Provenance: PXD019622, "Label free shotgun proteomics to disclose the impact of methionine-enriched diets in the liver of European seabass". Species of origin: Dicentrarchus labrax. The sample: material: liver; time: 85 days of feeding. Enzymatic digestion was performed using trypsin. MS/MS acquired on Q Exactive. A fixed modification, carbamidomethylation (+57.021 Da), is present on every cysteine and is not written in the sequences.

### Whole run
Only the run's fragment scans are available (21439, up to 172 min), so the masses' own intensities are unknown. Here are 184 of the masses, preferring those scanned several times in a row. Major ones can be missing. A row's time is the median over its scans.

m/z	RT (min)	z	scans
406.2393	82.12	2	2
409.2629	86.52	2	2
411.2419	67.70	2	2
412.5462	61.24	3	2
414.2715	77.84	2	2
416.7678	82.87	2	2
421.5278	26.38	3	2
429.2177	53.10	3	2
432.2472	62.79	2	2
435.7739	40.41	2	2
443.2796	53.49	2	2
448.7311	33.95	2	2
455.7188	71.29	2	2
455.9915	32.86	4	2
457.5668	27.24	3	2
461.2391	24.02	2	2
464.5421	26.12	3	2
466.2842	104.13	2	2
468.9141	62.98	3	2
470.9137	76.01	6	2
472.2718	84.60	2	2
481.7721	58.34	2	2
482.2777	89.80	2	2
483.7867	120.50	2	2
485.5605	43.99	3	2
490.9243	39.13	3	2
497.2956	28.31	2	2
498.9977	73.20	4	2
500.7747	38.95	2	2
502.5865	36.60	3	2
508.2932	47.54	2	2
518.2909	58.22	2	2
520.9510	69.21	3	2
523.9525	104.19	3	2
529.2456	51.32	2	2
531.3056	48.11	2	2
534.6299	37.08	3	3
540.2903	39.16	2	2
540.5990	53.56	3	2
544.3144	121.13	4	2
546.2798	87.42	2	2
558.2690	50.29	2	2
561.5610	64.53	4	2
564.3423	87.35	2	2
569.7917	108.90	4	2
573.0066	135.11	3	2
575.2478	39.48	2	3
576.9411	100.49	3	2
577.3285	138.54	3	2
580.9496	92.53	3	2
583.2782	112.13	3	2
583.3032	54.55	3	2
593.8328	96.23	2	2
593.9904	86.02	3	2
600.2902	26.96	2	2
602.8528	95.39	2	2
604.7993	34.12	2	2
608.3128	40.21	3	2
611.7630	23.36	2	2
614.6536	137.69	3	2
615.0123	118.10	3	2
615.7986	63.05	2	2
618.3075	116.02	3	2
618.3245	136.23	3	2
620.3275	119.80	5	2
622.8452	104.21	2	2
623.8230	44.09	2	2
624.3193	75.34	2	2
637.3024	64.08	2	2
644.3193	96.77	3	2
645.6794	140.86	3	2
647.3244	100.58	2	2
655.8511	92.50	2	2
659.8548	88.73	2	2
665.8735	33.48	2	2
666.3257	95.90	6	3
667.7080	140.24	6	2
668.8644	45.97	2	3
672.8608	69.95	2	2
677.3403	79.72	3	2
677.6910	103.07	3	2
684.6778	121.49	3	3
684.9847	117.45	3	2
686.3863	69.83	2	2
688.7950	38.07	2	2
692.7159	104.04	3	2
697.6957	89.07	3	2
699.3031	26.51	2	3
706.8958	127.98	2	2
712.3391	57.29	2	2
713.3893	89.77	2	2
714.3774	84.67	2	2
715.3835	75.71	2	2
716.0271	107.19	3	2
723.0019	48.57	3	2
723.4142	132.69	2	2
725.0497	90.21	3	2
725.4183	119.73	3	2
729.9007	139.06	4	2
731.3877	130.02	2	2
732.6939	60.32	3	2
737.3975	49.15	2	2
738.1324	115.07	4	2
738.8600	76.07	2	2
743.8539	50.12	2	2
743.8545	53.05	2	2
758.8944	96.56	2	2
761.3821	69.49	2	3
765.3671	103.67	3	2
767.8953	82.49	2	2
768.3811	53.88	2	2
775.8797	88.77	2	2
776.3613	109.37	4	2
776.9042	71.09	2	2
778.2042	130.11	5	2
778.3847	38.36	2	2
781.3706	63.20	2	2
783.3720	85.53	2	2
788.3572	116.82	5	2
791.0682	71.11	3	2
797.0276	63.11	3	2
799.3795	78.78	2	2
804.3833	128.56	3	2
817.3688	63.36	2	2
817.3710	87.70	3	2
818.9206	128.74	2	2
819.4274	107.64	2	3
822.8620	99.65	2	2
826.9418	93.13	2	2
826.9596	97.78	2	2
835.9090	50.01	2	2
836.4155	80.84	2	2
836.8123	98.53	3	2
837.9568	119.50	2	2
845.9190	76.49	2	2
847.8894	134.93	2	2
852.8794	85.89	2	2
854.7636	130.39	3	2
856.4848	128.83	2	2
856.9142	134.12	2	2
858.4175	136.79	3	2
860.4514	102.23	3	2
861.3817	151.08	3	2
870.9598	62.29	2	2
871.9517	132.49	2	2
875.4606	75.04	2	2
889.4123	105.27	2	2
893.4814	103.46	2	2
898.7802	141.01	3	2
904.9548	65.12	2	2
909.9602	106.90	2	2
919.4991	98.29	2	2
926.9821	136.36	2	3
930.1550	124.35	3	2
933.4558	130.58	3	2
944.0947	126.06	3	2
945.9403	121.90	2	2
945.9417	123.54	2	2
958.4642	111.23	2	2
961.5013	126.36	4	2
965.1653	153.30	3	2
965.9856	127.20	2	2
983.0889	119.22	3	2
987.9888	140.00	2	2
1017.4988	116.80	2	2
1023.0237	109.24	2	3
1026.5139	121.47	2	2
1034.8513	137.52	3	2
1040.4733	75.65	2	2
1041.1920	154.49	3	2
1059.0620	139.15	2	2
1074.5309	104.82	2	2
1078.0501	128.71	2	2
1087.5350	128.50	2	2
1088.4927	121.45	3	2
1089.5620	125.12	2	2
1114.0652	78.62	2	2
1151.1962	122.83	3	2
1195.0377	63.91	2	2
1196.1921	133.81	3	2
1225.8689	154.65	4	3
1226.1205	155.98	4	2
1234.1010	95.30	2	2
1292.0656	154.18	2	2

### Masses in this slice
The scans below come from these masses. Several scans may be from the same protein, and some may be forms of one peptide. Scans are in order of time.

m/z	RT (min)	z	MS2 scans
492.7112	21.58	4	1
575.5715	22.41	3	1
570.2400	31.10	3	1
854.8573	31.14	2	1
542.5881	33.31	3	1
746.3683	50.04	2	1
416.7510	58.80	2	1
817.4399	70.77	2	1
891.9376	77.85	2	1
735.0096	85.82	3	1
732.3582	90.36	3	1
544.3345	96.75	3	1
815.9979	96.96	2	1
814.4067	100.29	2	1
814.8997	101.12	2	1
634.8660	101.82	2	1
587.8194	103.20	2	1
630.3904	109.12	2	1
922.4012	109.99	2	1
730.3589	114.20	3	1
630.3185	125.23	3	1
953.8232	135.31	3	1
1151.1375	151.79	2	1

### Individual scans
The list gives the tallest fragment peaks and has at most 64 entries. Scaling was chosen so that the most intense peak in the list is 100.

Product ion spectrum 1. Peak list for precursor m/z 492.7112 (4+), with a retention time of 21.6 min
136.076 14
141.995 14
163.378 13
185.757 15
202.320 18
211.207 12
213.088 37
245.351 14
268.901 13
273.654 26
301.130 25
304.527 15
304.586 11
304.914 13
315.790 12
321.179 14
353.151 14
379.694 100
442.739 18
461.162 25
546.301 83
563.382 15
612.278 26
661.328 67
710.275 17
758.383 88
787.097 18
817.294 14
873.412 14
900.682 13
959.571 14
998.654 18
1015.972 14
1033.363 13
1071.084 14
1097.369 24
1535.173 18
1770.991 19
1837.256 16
Peptide matches:
1. ICYHM[Oxidation]GSETDPDQRDK (prob. 90%)
Protein: Peroxisomal sarcosine oxidase (pipox, A0A8C4E2U3)
Assignments:
- 546.30: y4+
- 273.65: y4++
- 661.33: y5+
- 758.38: y6+
- 379.69: y6++
- 873.41: y7+
- 213.09: int. DP
- 301.13: int. YH
- 461.16: int. CYH
- 612.28: int. PDQRD
- 136.08: imm. Y

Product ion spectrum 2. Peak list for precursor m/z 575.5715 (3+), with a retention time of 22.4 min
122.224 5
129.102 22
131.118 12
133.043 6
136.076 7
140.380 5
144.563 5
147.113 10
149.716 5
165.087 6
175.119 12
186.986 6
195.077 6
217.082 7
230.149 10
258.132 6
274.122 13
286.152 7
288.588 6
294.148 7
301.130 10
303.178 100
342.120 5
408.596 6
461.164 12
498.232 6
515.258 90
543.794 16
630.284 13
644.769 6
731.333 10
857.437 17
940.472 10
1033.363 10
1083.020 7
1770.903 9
Against scan 1, this peptide measures about 243.12 Da lighter. Moved by the same mass, divided by the ion's charge: that scan's y4+ to 303.18 (y2+ here), y6+ to 515.26 (y4+ here), y6++ to 258.13 (y4++ here), y7+ to 630.28 (y5+ here).
Peptide matches:
1. ICYHM[Oxidation]GSETDPDQR (prob. 99%)
Protein: Peroxisomal sarcosine oxidase (pipox, A0A8C4E2U3)
Assignments:
- 175.12: y1+
- 303.18: y2+
- 515.26: y4+
- 258.13: y4++
- 630.28: y5+
- 731.33: y6+
- 644.77: y11++
- 274.12: b2+
- 286.15: y2-NH3+
- 498.23: y4-NH3+
- 217.08: int. SE
- 301.13: int. YH
- 461.16: int. CYH
- 133.04: imm. C(cam)
- 136.08: imm. Y

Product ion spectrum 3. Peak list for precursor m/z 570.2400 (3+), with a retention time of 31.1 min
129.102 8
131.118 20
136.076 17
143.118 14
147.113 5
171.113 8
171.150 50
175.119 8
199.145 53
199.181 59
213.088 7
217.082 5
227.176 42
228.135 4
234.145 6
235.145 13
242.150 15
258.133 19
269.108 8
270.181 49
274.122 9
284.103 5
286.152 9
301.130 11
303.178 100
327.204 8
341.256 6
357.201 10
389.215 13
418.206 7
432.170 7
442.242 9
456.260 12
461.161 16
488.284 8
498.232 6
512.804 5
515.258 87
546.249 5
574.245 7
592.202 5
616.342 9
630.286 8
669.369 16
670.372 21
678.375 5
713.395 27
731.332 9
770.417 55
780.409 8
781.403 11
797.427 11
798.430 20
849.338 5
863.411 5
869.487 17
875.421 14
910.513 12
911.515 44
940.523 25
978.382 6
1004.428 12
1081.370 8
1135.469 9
Against scan 2, the neutral mass is about 15.99 Da lighter. Shared peaks include scan 2's b2+, y1+, y2+, y4+, y4++, y5+ and y6+.
Peptide matches:
1. ICYHMGSETDPDQR (prob. 99%)
Protein: Peroxisomal sarcosine oxidase (pipox, A0A8C4E2U3)
Assignments:
- 175.12: y1+
- 303.18: y2+
- 418.21: y3+
- 515.26: y4+
- 258.13: y4++
- 630.29: y5+
- 731.33: y6+
- 1004.43: y9+
- 1135.47: y10+
- 274.12: b2+
- 574.25: b4+
- 849.34: b7+
- 978.38: b8+
- 286.15: y2-NH3+
- 498.23: y4-NH3+
- 546.25: a4+
- 432.17: int. YHM
- 461.16: int. CYH
- 592.20: int. CYHM
- 136.08: imm. Y
Probable second peptide in the scan: VVAVGPGAVNQK (2+, m/z 569.83): y1+ 147.11, b2+ 199.15, b3+ 270.18, y3+ 389.22, y4+ 488.28, y6+ 616.34, y7+ 713.40, y8+ 770.42, y9+ 869.49, y10+ 940.52

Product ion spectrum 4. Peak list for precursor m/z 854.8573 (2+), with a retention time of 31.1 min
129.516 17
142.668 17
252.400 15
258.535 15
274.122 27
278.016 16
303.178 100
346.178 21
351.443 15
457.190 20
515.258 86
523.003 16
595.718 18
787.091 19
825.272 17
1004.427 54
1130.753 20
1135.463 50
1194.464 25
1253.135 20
Same neutral mass as scan 3, in a different charge state and at about the same time. The peaks in common include that scan's b2+, y2+, y4+, y9+ and y10+.
Peptide matches:
1. ICYHMGSETDPDQR (prob. 90%)
Protein: Peroxisomal sarcosine oxidase (pipox, A0A8C4E2U3)
Assignments:
- 303.18: y2+
- 515.26: y4+
- 1004.43: y9+
- 1135.46: y10+
- 274.12: b2+
- 1194.46: b10+

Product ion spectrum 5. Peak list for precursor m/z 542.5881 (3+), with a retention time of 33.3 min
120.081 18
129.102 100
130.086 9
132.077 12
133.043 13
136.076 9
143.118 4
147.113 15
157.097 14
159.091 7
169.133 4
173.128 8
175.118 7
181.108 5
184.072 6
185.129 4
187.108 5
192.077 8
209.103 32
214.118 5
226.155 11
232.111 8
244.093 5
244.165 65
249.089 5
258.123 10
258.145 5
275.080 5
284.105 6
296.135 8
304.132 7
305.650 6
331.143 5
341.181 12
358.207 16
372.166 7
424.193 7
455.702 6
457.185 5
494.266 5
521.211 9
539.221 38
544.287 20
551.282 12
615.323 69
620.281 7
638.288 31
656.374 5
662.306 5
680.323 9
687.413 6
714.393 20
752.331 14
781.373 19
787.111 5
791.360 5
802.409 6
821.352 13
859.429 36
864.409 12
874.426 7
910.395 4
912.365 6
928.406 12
Peptide matches:
1. AHSQDVNCVAWNPK (prob. 99%)
Protein: Probable cytosolic iron-sulfur protein assembly protein CIAO1 (CIAO1, A0A8P4GMD4)
Assignments:
- 147.11: y1+
- 244.17: y2+
- 358.21: y3+
- 544.29: y4+
- 615.32: y5+
- 714.39: y6+
- 874.43: y7+
- 209.10: b2+
- 296.14: b3+
- 424.19: b4+
- 539.22: b5+
- 638.29: b6+
- 752.33: b7+
- 912.37: b8+
- 129.10: y1-H2O+
- 130.09: y1-NH3+
- 226.16: y2-H2O+
- 341.18: y3-NH3+
- 521.21: b5-H2O+
- 620.28: b6-H2O+
- 181.11: a2+
- 214.12: int. VN
- 244.09: int. QD
- 258.12: int. AW
- 275.08: int. NC
- 331.14: int. CVA
- 372.17: int. AWN
- 133.04: imm. C(cam)
- 159.09: imm. W

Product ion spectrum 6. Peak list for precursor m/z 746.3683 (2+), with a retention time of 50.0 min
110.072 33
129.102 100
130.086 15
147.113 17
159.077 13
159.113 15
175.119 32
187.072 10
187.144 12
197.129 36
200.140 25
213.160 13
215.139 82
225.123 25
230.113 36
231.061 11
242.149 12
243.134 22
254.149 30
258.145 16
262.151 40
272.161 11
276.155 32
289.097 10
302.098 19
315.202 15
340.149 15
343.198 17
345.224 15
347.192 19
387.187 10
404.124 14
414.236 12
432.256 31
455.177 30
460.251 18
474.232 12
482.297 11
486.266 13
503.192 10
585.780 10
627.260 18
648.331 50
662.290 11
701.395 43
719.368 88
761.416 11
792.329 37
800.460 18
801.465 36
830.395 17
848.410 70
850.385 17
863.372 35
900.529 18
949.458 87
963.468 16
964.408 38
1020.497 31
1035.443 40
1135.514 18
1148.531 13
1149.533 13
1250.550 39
Peptide matches:
1. LTGALATACGDDAVR picked at isotope +1 (prob. 99%)
Protein: Probable cytosolic iron-sulfur protein assembly protein CIAO1 (CIAO1, A0A8P4GMD4)
Assignments:
- 175.12: y1+
- 345.22: y3+
- 460.25: y4+
- 792.33: y7+
- 863.37: y8+
- 964.41: y9+
- 1035.44: y10+
- 1148.53: y11+
- 215.14: b2+
- 272.16: b3+
- 343.20: b4+
- 197.13: b2-H2O+
- 254.15: b3-H2O+
- 187.14: a2+
- 315.20: a4+
- 230.11: int. TGA
- 242.15: int. GAL
- 289.10: int. ACG
- 302.10: int. DDA
- 404.12: int. ACGD
- 1149.53: y11+ isotope

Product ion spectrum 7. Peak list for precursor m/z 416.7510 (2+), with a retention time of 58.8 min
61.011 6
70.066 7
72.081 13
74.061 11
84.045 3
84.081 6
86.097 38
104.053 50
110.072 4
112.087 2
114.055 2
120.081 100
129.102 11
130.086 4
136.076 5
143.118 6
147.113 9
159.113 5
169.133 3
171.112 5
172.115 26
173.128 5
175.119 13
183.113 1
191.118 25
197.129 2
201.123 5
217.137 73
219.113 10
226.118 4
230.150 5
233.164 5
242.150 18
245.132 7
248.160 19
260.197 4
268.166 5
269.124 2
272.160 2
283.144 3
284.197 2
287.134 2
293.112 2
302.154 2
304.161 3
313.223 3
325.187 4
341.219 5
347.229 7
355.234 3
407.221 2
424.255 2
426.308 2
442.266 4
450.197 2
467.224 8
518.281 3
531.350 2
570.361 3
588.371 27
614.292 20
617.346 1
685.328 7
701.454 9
Peptide matches:
1. MLGLAVTK (prob. 99%)
Protein: Prohibitin (phb2b, A0A8C4EUT0)
Assignments:
- 147.11: y1+
- 248.16: y2+
- 347.23: y3+
- 531.35: y5+
- 588.37: y6+
- 701.45: y7+
- 245.13: b2+
- 302.15: b3+
- 129.10: y1-H2O+
- 130.09: y1-NH3+
- 230.15: y2-H2O+
- 201.12: y4-NH3++
- 570.36: y6-H2O+
- 217.14: a2+
- 143.12: int. LG-CO
- 171.11: int. LG
- 242.15: int. GLA
- 272.16: int. AVT
- 284.20: int. LGL
- 341.22: int. GLAV
- 355.23: int. LGLA
- 72.08: imm. V
- 74.06: imm. T
- 84.08: imm. K-NH3
- 86.10: imm. L/I
- 104.05: imm. M

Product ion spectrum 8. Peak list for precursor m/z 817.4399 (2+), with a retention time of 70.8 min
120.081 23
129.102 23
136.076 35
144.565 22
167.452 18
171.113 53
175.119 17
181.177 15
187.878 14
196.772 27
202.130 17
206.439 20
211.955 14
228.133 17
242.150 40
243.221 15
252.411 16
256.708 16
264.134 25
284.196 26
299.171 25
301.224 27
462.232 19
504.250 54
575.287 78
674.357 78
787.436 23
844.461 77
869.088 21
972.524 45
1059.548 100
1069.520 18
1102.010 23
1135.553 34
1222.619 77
Peptide matches:
1. LGLQYSQGIVAGSNAR (prob. 99%)
Protein: Translation initiation factor eIF2B subunit delta (A0A8P4K4T7)
Assignments:
- 175.12: y1+
- 504.25: y5+
- 575.29: y6+
- 674.36: y7+
- 787.44: y8+
- 844.46: y9+
- 972.52: y10+
- 1059.55: y11+
- 1222.62: y12+
- 171.11: b2+
- 284.20: b3+
- 228.13: int. VAG
- 242.15: int. LQ
- 299.17: int. GLQ
- 462.23: int. GLQY
- 136.08: imm. Y

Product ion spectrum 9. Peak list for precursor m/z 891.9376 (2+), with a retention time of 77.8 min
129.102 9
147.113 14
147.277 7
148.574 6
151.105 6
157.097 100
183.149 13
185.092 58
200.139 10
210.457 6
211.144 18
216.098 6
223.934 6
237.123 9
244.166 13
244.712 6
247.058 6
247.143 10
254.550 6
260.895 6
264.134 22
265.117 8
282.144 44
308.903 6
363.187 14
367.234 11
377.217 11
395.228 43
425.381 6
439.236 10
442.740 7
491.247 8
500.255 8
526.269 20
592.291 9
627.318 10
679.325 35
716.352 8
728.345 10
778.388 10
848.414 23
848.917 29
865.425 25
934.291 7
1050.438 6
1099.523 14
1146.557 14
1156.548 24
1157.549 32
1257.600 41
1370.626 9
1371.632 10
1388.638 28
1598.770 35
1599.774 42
Peptide matches:
1. SPPLMTGSFSVSTQSEK (prob. 90%)
Protein: Ependymin (A0A8P4KG58)
Assignments:
- 147.11: y1+
- 363.19: y3+
- 491.25: y4+
- 592.29: y5+
- 679.33: y6+
- 778.39: y7+
- 865.43: y8+
- 1099.52: y10+
- 1156.55: y11+
- 1257.60: y12+
- 1388.64: y13+
- 1598.77: y15+
- 848.41: y16++
- 185.09: b2+
- 282.14: b3+
- 395.23: b4+
- 526.27: b5+
- 627.32: b6+
- 129.10: y1-H2O+
- 1370.63: y13-H2O+
- 264.13: b3-H2O+
- 377.22: b4-H2O+
- 157.10: a2+
- 367.23: a4+
- 183.15: int. PL-CO
- 211.14: int. PL
- 216.10: int. QS
- 439.24: int. PPLM
- 500.26: int. PLMTG
- 848.92: y16++ isotope
- 1157.55: y11+ isotope
- 1371.63: y13-H2O+ isotope
- 1599.77: y15+ isotope

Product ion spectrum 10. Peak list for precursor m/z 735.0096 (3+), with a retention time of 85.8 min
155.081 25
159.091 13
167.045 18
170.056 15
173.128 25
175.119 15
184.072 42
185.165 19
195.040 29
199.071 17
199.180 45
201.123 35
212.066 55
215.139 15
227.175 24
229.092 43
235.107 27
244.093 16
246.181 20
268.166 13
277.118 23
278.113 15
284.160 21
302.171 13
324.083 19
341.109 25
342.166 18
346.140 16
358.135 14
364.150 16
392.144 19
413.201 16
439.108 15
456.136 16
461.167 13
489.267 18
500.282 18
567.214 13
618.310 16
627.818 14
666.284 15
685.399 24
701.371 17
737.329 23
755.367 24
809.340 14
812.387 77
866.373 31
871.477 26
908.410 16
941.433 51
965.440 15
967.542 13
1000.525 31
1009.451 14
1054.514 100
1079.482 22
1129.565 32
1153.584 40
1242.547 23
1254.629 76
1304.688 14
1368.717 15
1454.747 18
Peptide matches:
1. NNEDFESLTVLEGHENEVK (prob. 99%)
Protein: Probable cytosolic iron-sulfur protein assembly protein CIAO1 (CIAO1, A0A8P4GMD4)
Assignments:
- 246.18: y2+
- 489.27: y4+
- 618.31: y5+
- 755.37: y6+
- 812.39: y7+
- 941.43: y8+
- 1054.51: y9+
- 1153.58: y10+
- 1254.63: y11+
- 627.82: y11++
- 1454.75: y13+
- 229.09: b2+
- 358.14: b3+
- 212.07: b2-NH3+
- 341.11: b3-NH3+
- 456.14: b4-NH3+
- 284.16: int. SLT-H2O
- 302.17: int. SLT
- 346.14: int. FES-H2O
- 364.15: int. FES
- 392.14: int. EDF

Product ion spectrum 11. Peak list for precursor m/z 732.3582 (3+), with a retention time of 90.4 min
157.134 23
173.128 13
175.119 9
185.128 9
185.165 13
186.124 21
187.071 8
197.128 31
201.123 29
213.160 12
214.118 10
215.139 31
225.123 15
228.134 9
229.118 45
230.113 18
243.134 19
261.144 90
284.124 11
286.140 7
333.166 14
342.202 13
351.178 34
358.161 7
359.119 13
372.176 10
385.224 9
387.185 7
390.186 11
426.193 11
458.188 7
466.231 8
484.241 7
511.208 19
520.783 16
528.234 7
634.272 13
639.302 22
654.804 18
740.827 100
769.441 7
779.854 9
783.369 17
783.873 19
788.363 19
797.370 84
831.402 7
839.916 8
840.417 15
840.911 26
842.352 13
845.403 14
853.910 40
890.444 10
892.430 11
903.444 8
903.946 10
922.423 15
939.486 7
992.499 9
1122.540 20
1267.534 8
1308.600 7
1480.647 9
Peptide matches:
1. NVHCKPGETVGEGDLLVELE (prob. 99%)
Protein: Propionyl-CoA carboxylase alpha chain, mitochondrial (pcca, A0A8C4IAB3)
Assignments:
- 261.14: y2+
- 390.19: y3+
- 214.12: b2+
- 351.18: b3+
- 511.21: b4+
- 639.30: b5+
- 922.42: b8+
- 1122.54: b10+
- 1308.60: b12+
- 654.80: b12++
- 1480.65: b14+
- 740.83: b14++
- 797.37: b15++
- 853.91: b16++
- 903.44: b17++
- 243.13: y2-H2O+
- 372.18: y3-H2O+
- 333.17: b3-H2O+
- 788.36: b15-H2O++
- 845.40: b16-NH3++
- 186.12: a2+
- 173.13: int. TV-CO
- 185.17: int. LV-CO
- 187.07: int. GE
- 201.12: int. TV
- 213.16: int. LV
- 229.12: int. DL
- 284.12: int. PGE
- 286.14: int. VGE
- 342.20: int. DLL
- 359.12: int. GEGD
- 387.19: int. GETV
- 426.19: int. HCK
- 484.24: int. PGETV
- 903.95: b17++ isotope

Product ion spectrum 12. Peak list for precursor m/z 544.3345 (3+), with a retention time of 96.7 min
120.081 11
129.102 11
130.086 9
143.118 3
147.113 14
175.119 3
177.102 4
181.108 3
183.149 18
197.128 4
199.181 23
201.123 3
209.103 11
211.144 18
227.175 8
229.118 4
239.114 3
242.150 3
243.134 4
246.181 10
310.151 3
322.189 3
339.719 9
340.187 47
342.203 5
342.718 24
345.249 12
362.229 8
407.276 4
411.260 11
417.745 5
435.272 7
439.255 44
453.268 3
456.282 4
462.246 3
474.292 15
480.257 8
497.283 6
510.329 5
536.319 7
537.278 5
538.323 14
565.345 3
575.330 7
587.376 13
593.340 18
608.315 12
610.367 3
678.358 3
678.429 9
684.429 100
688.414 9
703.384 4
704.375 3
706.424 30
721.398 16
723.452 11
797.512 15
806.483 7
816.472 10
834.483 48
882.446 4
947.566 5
Peptide matches:
1. LLAHTGLQLPLEVVK (prob. 99%)
Protein: Peroxisomal sarcosine oxidase (pipox, A0A8C4E2U3)
Assignments:
- 147.11: y1+
- 246.18: y2+
- 345.25: y3+
- 474.29: y4+
- 587.38: y5+
- 684.43: y6+
- 342.72: y6++
- 797.51: y7+
- 227.18: b2+
- 435.27: b4+
- 536.32: b5+
- 593.34: b6+
- 706.42: b7+
- 834.48: b8+
- 417.75: b8++
- 947.57: b9+
- 129.10: y1-H2O+
- 130.09: y1-NH3+
- 456.28: y4-H2O+
- 575.33: b6-H2O+
- 688.41: b7-H2O+
- 816.47: b8-H2O+
- 199.18: a2+
- 407.28: a4+
- 565.35: a6+
- 678.43: a7+
- 806.48: a8+
- 181.11: int. AH-CO
- 183.15: int. LP-CO
- 201.12: int. EV-CO
- 209.10: int. AH
- 211.14: int. LP
- 229.12: int. EV
- 239.11: int. HT
- 242.15: int. LQ
- 243.13: int. LE
- 310.15: int. AHT
- 322.19: int. LAH
- 340.19: int. PLE
- 342.20: int. LEV
- 439.26: int. PLEV
- 453.27: int. LPLE
- 538.32: int. PLEVV

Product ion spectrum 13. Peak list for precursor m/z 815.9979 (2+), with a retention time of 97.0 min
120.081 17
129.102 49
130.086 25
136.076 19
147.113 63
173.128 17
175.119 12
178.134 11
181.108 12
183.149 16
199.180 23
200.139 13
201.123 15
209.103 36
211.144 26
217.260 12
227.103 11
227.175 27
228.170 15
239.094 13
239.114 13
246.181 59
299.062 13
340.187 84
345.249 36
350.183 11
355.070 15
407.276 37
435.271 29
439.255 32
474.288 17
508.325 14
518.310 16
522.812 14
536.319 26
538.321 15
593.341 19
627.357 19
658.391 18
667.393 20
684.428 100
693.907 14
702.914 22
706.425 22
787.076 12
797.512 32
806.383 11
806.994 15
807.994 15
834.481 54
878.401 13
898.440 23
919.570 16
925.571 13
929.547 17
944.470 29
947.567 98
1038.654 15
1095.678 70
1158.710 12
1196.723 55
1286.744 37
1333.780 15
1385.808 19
Same neutral mass as scan 12, at another charge and at about the same time. The peaks in common include that scan's b8+, b9+, y1+, y2+, y3+, y4+, y6+ and y7+.
Peptide matches:
1. LLAHTGLQLPLEVVK (prob. 99%)
Protein: Peroxisomal sarcosine oxidase (pipox, A0A8C4E2U3)
Assignments:
- 147.11: y1+
- 246.18: y2+
- 345.25: y3+
- 474.29: y4+
- 684.43: y6+
- 797.51: y7+
- 925.57: y8+
- 1038.65: y9+
- 1095.68: y10+
- 1196.72: y11+
- 1333.78: y12+
- 667.39: y12++
- 702.91: y13++
- 227.18: b2+
- 435.27: b4+
- 536.32: b5+
- 593.34: b6+
- 706.43: b7+
- 834.48: b8+
- 947.57: b9+
- 522.81: b10++
- 1286.74: b12+
- 1385.81: b13+
- 129.10: y1-H2O+
- 130.09: y1-NH3+
- 228.17: y2-H2O+
- 658.39: y12-H2O++
- 693.91: y13-H2O++
- 518.31: b5-H2O+
- 929.55: b9-H2O+
- 199.18: a2+
- 407.28: a4+
- 508.33: a5+
- 919.57: a9+
- 806.99: precursor-H2O++
- 181.11: int. AH-CO
- 183.15: int. LP-CO
- 209.10: int. AH
- 211.14: int. LP
- 239.11: int. HT
- 340.19: int. PLE
- 439.26: int. PLEV
- 538.32: int. PLEVV

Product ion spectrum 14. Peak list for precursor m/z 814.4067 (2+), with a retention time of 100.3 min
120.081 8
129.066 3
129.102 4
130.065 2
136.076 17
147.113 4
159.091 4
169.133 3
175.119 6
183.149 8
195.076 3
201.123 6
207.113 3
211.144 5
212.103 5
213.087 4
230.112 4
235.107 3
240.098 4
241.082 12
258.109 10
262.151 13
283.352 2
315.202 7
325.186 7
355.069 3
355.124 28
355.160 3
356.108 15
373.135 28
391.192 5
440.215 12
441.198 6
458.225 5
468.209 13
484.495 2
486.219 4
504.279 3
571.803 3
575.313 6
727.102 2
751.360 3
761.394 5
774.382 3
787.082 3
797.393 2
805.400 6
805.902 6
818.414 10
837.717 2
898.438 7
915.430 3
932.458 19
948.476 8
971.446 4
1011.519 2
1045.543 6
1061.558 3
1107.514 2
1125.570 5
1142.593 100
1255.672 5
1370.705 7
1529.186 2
Peptide matches:
1. QEDIPINGWAIESR (prob. 99%)
Protein: Propionyl-CoA carboxylase alpha chain, mitochondrial (pcca, A0A8C4IAB3)
Assignments:
- 175.12: y1+
- 262.15: y2+
- 391.19: y3+
- 504.28: y4+
- 575.31: y5+
- 761.39: y6+
- 818.41: y7+
- 932.46: y8+
- 1045.54: y9+
- 1142.59: y10+
- 571.80: y10++
- 1255.67: y11+
- 1370.71: y12+
- 258.11: b2+
- 373.14: b3+
- 486.22: b4+
- 915.43: y8-NH3+
- 1125.57: y10-NH3+
- 240.10: b2-H2O+
- 241.08: b2-NH3+
- 355.12: b3-H2O+
- 356.11: b3-NH3+
- 468.21: b4-H2O+
- 1107.51: b10-NH3+
- 230.11: a2+
- 458.23: a4+
- 805.40: precursor-H2O++
- 183.15: int. IP-CO
- 211.14: int. IP
- 325.19: int. PIN
- 159.09: imm. W
- 805.90: precursor-H2O++ isotope

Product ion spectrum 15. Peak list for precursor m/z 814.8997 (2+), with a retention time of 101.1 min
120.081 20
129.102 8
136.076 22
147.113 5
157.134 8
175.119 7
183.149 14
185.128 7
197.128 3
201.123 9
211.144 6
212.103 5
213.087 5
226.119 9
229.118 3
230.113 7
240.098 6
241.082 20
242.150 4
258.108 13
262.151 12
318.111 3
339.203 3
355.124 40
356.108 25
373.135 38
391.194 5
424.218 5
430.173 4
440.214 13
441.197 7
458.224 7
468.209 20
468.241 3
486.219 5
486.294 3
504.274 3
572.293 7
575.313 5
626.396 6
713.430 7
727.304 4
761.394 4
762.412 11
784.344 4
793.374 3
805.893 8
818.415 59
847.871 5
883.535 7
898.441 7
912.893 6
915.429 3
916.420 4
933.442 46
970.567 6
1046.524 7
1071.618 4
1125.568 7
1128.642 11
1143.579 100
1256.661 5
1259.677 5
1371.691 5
Compared with scan 14, this peptide measures about 0.99 Da heavier. Shared peaks include that scan's b4+, y1+, y2+, y3+, y4+, y5+, y6+ and y7+. Shifted by that mass, divided by the ion's charge: that scan's y8+ to 933.44, y9+ to 1046.52, y10+ to 1143.58, y10++ to 572.29, y11+ to 1256.66.
Peptide matches:
1. QEDIPIN[Deamidated]GWAIESR (prob. 99%)
Protein: Propionyl-CoA carboxylase alpha chain, mitochondrial (pcca, A0A8C4IAB3)
Assignments:
- 175.12: y1+
- 262.15: y2+
- 391.19: y3+
- 504.27: y4+
- 575.31: y5+
- 761.39: y6+
- 818.42: y7+
- 933.44: y8+
- 1046.52: y9+
- 1143.58: y10+
- 572.29: y10++
- 1256.66: y11+
- 1371.69: y12+
- 258.11: b2+
- 373.14: b3+
- 486.22: b4+
- 915.43: y8-H2O+
- 916.42: y8-NH3+
- 458.22: y8-H2O++
- 1125.57: y10-H2O+
- 240.10: b2-H2O+
- 241.08: b2-NH3+
- 355.12: b3-H2O+
- 356.11: b3-NH3+
- 468.21: b4-H2O+
- 793.37: b7-H2O+
- 230.11: a2+
- 805.89: precursor-H2O++
- 157.13: int. AI-CO
- 183.15: int. IP-CO
- 185.13: int. AI
- 201.12: int. DI-CO
- 211.14: int. IP
- 229.12: int. DI
- 430.17: int. N[Deamidated]GWA

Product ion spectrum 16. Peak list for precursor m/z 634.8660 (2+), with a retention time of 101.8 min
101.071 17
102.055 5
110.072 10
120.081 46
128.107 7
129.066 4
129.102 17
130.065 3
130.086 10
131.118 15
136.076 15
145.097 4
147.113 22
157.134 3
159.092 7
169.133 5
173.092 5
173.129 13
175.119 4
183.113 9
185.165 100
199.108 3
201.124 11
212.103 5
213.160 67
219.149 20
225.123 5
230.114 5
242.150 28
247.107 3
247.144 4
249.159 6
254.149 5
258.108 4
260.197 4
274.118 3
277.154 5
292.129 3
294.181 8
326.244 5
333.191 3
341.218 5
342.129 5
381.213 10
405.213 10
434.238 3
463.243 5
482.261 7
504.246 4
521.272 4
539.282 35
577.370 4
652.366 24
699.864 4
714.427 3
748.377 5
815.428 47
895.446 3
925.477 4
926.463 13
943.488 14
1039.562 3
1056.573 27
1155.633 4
Peptide matches:
1. IVLQYLGTSFK (prob. 99%)
Protein: Propionyl-CoA carboxylase alpha chain, mitochondrial (pcca, A0A8C4IAB3)
Assignments:
- 147.11: y1+
- 294.18: y2+
- 381.21: y3+
- 482.26: y4+
- 539.28: y5+
- 652.37: y6+
- 815.43: y7+
- 943.49: y8+
- 1056.57: y9+
- 1155.63: y10+
- 213.16: b2+
- 326.24: b3+
- 129.10: y1-H2O+
- 130.09: y1-NH3+
- 277.15: y2-NH3+
- 521.27: y5-H2O+
- 925.48: y8-H2O+
- 926.46: y8-NH3+
- 463.24: y8-H2O++
- 185.17: a2+
- 242.15: int. LQ
- 292.13: int. QY
- 341.22: int. VLQ
- 405.21: int. LQY
- 101.07: imm. Q
- 120.08: imm. F
- 136.08: imm. Y

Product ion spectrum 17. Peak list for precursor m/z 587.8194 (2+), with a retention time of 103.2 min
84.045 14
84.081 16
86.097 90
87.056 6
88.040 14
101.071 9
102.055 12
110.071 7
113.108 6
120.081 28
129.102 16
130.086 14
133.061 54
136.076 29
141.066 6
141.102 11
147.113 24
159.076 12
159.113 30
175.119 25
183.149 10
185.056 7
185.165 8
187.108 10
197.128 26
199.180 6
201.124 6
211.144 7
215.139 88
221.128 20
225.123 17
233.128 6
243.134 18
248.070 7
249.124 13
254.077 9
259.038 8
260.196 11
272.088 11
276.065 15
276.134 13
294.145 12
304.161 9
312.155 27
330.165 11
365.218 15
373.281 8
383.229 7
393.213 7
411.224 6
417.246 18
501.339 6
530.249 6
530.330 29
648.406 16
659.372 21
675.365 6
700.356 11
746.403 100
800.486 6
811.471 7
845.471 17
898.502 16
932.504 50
Peptide matches:
1. ELSVSELLER (prob. 99%)
Protein: Metalloendopeptidase (A0A8P4KKN1)
Assignments:
- 175.12: y1+
- 304.16: y2+
- 417.25: y3+
- 530.33: y4+
- 659.37: y5+
- 746.40: y6+
- 845.47: y7+
- 932.50: y8+
- 243.13: b2+
- 330.17: b3+
- 225.12: b2-H2O+
- 312.16: b3-H2O+
- 411.22: b4-H2O+
- 102.06: a1+
- 215.14: a2+
- 159.11: int. SV-CO
- 187.11: int. SV
- 201.12: int. LS
- 84.05: imm. E-H2O
- 86.10: imm. L/I

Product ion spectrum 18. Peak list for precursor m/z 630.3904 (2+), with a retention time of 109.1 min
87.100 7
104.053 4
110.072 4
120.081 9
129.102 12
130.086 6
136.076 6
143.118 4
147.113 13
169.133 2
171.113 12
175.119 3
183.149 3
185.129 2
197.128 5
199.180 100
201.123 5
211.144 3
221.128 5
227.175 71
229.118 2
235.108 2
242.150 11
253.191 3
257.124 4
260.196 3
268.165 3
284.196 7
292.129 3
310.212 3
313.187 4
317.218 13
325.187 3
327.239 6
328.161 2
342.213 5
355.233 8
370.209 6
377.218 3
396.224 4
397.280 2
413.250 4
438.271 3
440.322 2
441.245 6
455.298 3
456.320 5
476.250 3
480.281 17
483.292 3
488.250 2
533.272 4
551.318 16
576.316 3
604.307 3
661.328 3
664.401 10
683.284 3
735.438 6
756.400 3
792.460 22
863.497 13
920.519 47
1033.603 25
Peptide matches:
1. LLLGAGALAYGIK (prob. 99%)
Protein: Prohibitin (phb2b, A0A8C4EUT0)
Assignments:
- 147.11: y1+
- 260.20: y2+
- 317.22: y3+
- 480.28: y4+
- 551.32: y5+
- 664.40: y6+
- 735.44: y7+
- 792.46: y8+
- 863.50: y9+
- 920.52: y10+
- 1033.60: y11+
- 227.18: b2+
- 397.28: b4+
- 129.10: y1-H2O+
- 130.09: y1-NH3+
- 199.18: a2+
- 143.12: int. LG-CO
- 171.11: int. LG
- 185.13: int. AL
- 235.11: int. AY
- 242.15: int. LGA
- 257.12: int. GAGA
- 284.20: int. LLG
- 292.13: int. AYG
- 313.19: int. AGAL
- 355.23: int. LLGA
- 136.08: imm. Y

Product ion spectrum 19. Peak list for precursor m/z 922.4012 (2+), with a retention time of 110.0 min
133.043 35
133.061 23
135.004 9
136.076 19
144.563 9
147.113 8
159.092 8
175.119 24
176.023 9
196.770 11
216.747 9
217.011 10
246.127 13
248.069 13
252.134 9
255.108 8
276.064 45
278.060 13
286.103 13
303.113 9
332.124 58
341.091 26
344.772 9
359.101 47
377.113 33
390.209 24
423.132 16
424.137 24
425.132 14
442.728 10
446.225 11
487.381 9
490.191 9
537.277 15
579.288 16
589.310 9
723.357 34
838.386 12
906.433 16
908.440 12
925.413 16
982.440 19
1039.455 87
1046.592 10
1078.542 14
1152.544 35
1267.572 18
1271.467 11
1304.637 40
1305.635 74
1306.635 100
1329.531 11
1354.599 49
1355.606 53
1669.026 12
Peptide matches:
1. ESCISDLGGSDWFSQR (prob. 99%)
Protein: CMP-N-acetylneuraminate-beta-galactosamide-alpha-2,3-sialyltransferase 2 (st3gal8, A0A8P4GHT6)
Assignments:
- 175.12: y1+
- 390.21: y3+
- 537.28: y4+
- 723.36: y5+
- 838.39: y6+
- 925.41: y7+
- 982.44: y8+
- 1039.46: y9+
- 1152.54: y10+
- 1267.57: y11+
- 1354.60: y12+
- 377.11: b3+
- 490.19: b4+
- 359.10: b3-H2O+
- 133.04: imm. C(cam)
- 159.09: imm. W
- 1355.61: y12+ isotope

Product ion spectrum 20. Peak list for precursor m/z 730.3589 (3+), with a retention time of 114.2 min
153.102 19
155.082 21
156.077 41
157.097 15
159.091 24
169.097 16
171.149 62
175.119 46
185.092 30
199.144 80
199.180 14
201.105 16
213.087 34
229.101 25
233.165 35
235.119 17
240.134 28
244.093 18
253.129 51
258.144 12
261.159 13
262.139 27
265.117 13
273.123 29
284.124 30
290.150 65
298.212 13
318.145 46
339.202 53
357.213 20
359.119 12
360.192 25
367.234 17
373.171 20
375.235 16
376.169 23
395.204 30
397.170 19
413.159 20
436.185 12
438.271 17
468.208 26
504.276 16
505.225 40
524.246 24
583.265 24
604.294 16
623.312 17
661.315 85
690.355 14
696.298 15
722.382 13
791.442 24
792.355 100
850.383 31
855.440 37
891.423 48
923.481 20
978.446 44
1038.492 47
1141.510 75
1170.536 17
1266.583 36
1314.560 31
Peptide matches:
1. VVVSAPSPDAPMFVMGVNEDK (prob. 99%)
Protein: Glyceraldehyde-3-phosphate dehydrogenase (gapdhs, A0A8C4DI57)
Assignments:
- 262.14: y2+
- 505.23: y4+
- 604.29: y5+
- 661.32: y6+
- 792.36: y7+
- 891.42: y8+
- 1038.49: y9+
- 1266.58: y11+
- 199.14: b2+
- 298.21: b3+
- 923.48: b10+
- 373.17: y3-H2O+
- 367.23: b4-H2O+
- 438.27: b5-H2O+
- 171.15: a2+
- 240.13: int. VSA-H2O
- 258.14: int. VSA
- 284.12: int. PDA
- 357.21: int. VVSA
- 359.12: int. NED
- 376.17: int. PMF
- 397.17: int. PSPD
- 468.21: int. PSPDA

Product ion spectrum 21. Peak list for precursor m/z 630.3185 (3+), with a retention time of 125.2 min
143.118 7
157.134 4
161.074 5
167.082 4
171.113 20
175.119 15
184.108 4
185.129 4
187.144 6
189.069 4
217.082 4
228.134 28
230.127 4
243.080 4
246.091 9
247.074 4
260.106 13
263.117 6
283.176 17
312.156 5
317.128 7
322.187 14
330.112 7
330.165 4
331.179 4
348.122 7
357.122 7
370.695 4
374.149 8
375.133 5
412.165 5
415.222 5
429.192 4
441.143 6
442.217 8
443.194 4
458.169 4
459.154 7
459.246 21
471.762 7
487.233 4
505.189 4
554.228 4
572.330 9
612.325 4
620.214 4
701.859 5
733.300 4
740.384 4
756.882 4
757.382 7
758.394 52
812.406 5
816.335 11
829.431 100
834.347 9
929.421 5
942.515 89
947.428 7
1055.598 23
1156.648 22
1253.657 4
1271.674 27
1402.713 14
Peptide matches:
1. IGGMQMDTILAEGLHFR (prob. 99%)
Protein: Prohibitin (phb2b, A0A8C4EUT0)
Assignments:
- 175.12: y1+
- 322.19: y2+
- 459.25: y3+
- 230.13: y3++
- 572.33: y4+
- 758.39: y6+
- 829.43: y7+
- 415.22: y7++
- 942.52: y8+
- 471.76: y8++
- 1055.60: y9+
- 1156.65: y10+
- 1271.67: y11+
- 1402.71: y12+
- 701.86: y12++
- 171.11: b2+
- 228.13: b3+
- 487.23: b5+
- 733.30: b7+
- 834.35: b8+
- 947.43: b9+
- 442.22: y3-NH3+
- 612.33: y5-NH3+
- 740.38: y6-H2O+
- 370.70: y6-H2O++
- 812.41: y7-NH3+
- 1253.66: y11-H2O+
- 756.88: y13-H2O++
- 757.38: y13-NH3++
- 816.34: b8-H2O+
- 929.42: b9-H2O+
- 143.12: a2+
- 157.13: int. LA-CO
- 161.07: int. GM-CO
- 185.13: int. LA
- 189.07: int. GM
- 217.08: int. DT
- 246.09: int. GGM
- 247.07: int. MD
- 260.11: int. MQ
- 312.16: int. DTI-H2O
- 317.13: int. GMQ
- 330.11: int. MDT-H2O
- 330.17: int. DTI
- 348.12: int. MDT
- 374.15: int. GGMQ
- 375.13: int. QMD

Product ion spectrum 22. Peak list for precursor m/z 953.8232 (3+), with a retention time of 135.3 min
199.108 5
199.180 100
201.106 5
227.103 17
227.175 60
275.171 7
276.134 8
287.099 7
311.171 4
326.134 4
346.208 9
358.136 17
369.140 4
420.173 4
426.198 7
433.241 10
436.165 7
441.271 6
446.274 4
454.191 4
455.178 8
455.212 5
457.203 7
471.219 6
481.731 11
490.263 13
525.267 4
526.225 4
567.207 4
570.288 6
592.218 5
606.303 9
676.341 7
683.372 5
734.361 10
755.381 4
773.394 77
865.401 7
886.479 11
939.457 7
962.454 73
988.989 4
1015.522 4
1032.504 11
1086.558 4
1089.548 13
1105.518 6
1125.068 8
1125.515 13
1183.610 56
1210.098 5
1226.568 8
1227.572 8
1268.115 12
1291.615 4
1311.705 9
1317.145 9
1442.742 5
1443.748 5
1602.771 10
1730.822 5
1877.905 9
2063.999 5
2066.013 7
Peptide matches:
1. LIVDGNAISVFQCMKPAEIPWGSAGAK (prob. 99%)
Protein: Glyceraldehyde-3-phosphate dehydrogenase (gapdhs, A0A8C4DI57)
Assignments:
- 275.17: y3+
- 346.21: y4+
- 433.24: y5+
- 490.26: y6+
- 676.34: y7+
- 773.39: y8+
- 886.48: y9+
- 1015.52: y10+
- 1086.56: y11+
- 1183.61: y12+
- 1311.71: y13+
- 1442.74: y14+
- 1602.77: y15+
- 1730.82: y16+
- 1877.91: y17+
- 939.46: y17++
- 988.99: y18++
- 2064.00: y19+
- 1032.50: y19++
- 1210.10: y23++
- 1317.15: y25++
- 227.18: b2+
- 441.27: b4+
- 683.37: b7+
- 755.38: y8-H2O+
- 199.18: a2+
- 276.13: int. FQ
- 287.10: int. DGN
- 358.14: int. DGNA
- 420.17: int. CMK
- 436.17: int. FQC
- 567.21: int. FQCM
- 1443.75: y14+ isotope

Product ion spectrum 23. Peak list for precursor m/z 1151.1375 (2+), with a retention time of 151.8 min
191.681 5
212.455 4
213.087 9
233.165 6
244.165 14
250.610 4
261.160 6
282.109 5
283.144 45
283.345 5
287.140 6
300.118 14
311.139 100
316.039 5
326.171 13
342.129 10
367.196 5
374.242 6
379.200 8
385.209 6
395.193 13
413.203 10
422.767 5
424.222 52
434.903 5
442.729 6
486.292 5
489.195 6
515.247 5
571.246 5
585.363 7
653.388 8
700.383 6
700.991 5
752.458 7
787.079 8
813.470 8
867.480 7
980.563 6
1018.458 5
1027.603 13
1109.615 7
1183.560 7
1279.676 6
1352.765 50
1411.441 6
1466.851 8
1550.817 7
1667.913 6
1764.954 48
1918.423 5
Peptide matches:
1. YFILPDSLPLDTLLVDIEPK (prob. 99%)
Protein: Small nuclear ribonucleoprotein Sm D1 (A0A8P4KRT8)
Assignments:
- 244.17: y2+
- 486.29: y4+
- 700.38: y6+
- 813.47: y7+
- 1027.60: y9+
- 1352.77: y12+
- 1667.91: y15+
- 1764.95: y16+
- 311.14: b2+
- 424.22: b3+
- 283.14: a2+
- 213.09: int. PD
- 233.17: int. FI-CO
- 261.16: int. FI
- 282.11: int. PDS-H2O
- 300.12: int. PDS
- 326.17: int. LPD
- 374.24: int. FIL
- 413.20: int. LPDS
- 653.39: int. PLDTLL

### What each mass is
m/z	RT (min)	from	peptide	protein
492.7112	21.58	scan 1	ICYHM[Oxidation]GSETDPDQRDK	pipox
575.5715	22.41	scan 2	ICYHM[Oxidation]GSETDPDQR	pipox
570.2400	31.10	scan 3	ICYHMGSETDPDQR	pipox
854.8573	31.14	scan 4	ICYHMGSETDPDQR	pipox
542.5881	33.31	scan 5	AHSQDVNCVAWNPK	CIAO1
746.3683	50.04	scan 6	LTGALATACGDDAVR picked at isotope +1	CIAO1
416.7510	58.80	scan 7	MLGLAVTK	phb2b
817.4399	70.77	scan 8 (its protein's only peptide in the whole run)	LGLQYSQGIVAGSNAR	Translation initiation factor eIF2B subunit delta (A0A8P4K4T7) (rests on one peptide)
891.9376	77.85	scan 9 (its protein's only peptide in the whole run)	SPPLMTGSFSVSTQSEK	Ependymin (A0A8P4KG58) (rests on one peptide)
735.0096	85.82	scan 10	NNEDFESLTVLEGHENEVK	CIAO1
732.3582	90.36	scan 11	NVHCKPGETVGEGDLLVELE	pcca
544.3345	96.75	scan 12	LLAHTGLQLPLEVVK	pipox
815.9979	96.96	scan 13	LLAHTGLQLPLEVVK	pipox
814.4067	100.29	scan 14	QEDIPINGWAIESR	pcca
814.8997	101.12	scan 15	QEDIPIN[Deamidated]GWAIESR	pcca
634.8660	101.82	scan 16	IVLQYLGTSFK	pcca
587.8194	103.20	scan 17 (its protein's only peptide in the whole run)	ELSVSELLER	Metalloendopeptidase (A0A8P4KKN1) (rests on one peptide)
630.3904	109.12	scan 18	LLLGAGALAYGIK	phb2b
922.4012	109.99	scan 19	ESCISDLGGSDWFSQR	st3gal8
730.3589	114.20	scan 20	VVVSAPSPDAPMFVMGVNEDK	gapdhs
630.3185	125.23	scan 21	IGGMQMDTILAEGLHFR	phb2b
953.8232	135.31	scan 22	LIVDGNAISVFQCMKPAEIPWGSAGAK	gapdhs
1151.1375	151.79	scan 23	YFILPDSLPLDTLLVDIEPK	Small nuclear ribonucleoprotein Sm D1 (A0A8P4KRT8)

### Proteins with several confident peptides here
- Scans 1, 2, 3, 4, 12 and 13: 3 peptides of Peroxisomal sarcosine oxidase (pipox, A0A8C4E2U3). These scans cover residues 208-222 and 271-286 of its 388 residues.
- Scans 5, 6 and 10: 3 peptides of Probable cytosolic iron-sulfur protein assembly protein CIAO1 (CIAO1, A0A8P4GMD4). These scans cover residues 91-109, 257-271 and 295-308 of its 331 residues.
- Scans 7, 18 and 21: 3 peptides of Prohibitin (phb2b, A0A8C4EUT0). These scans cover residues 34-46, 64-80 and 246-253 of its 306 residues.
- Scans 11, 14, 15 and 16: 3 peptides of Propionyl-CoA carboxylase alpha chain, mitochondrial (pcca, A0A8C4IAB3). These scans cover residues 345-358, 584-594 and 668-687 of its 687 residues.
- Scans 20 and 22: 2 peptides of Glyceraldehyde-3-phosphate dehydrogenase (gapdhs, A0A8C4DI57). These scans cover residues 66-92 and 118-138 of its 335 residues.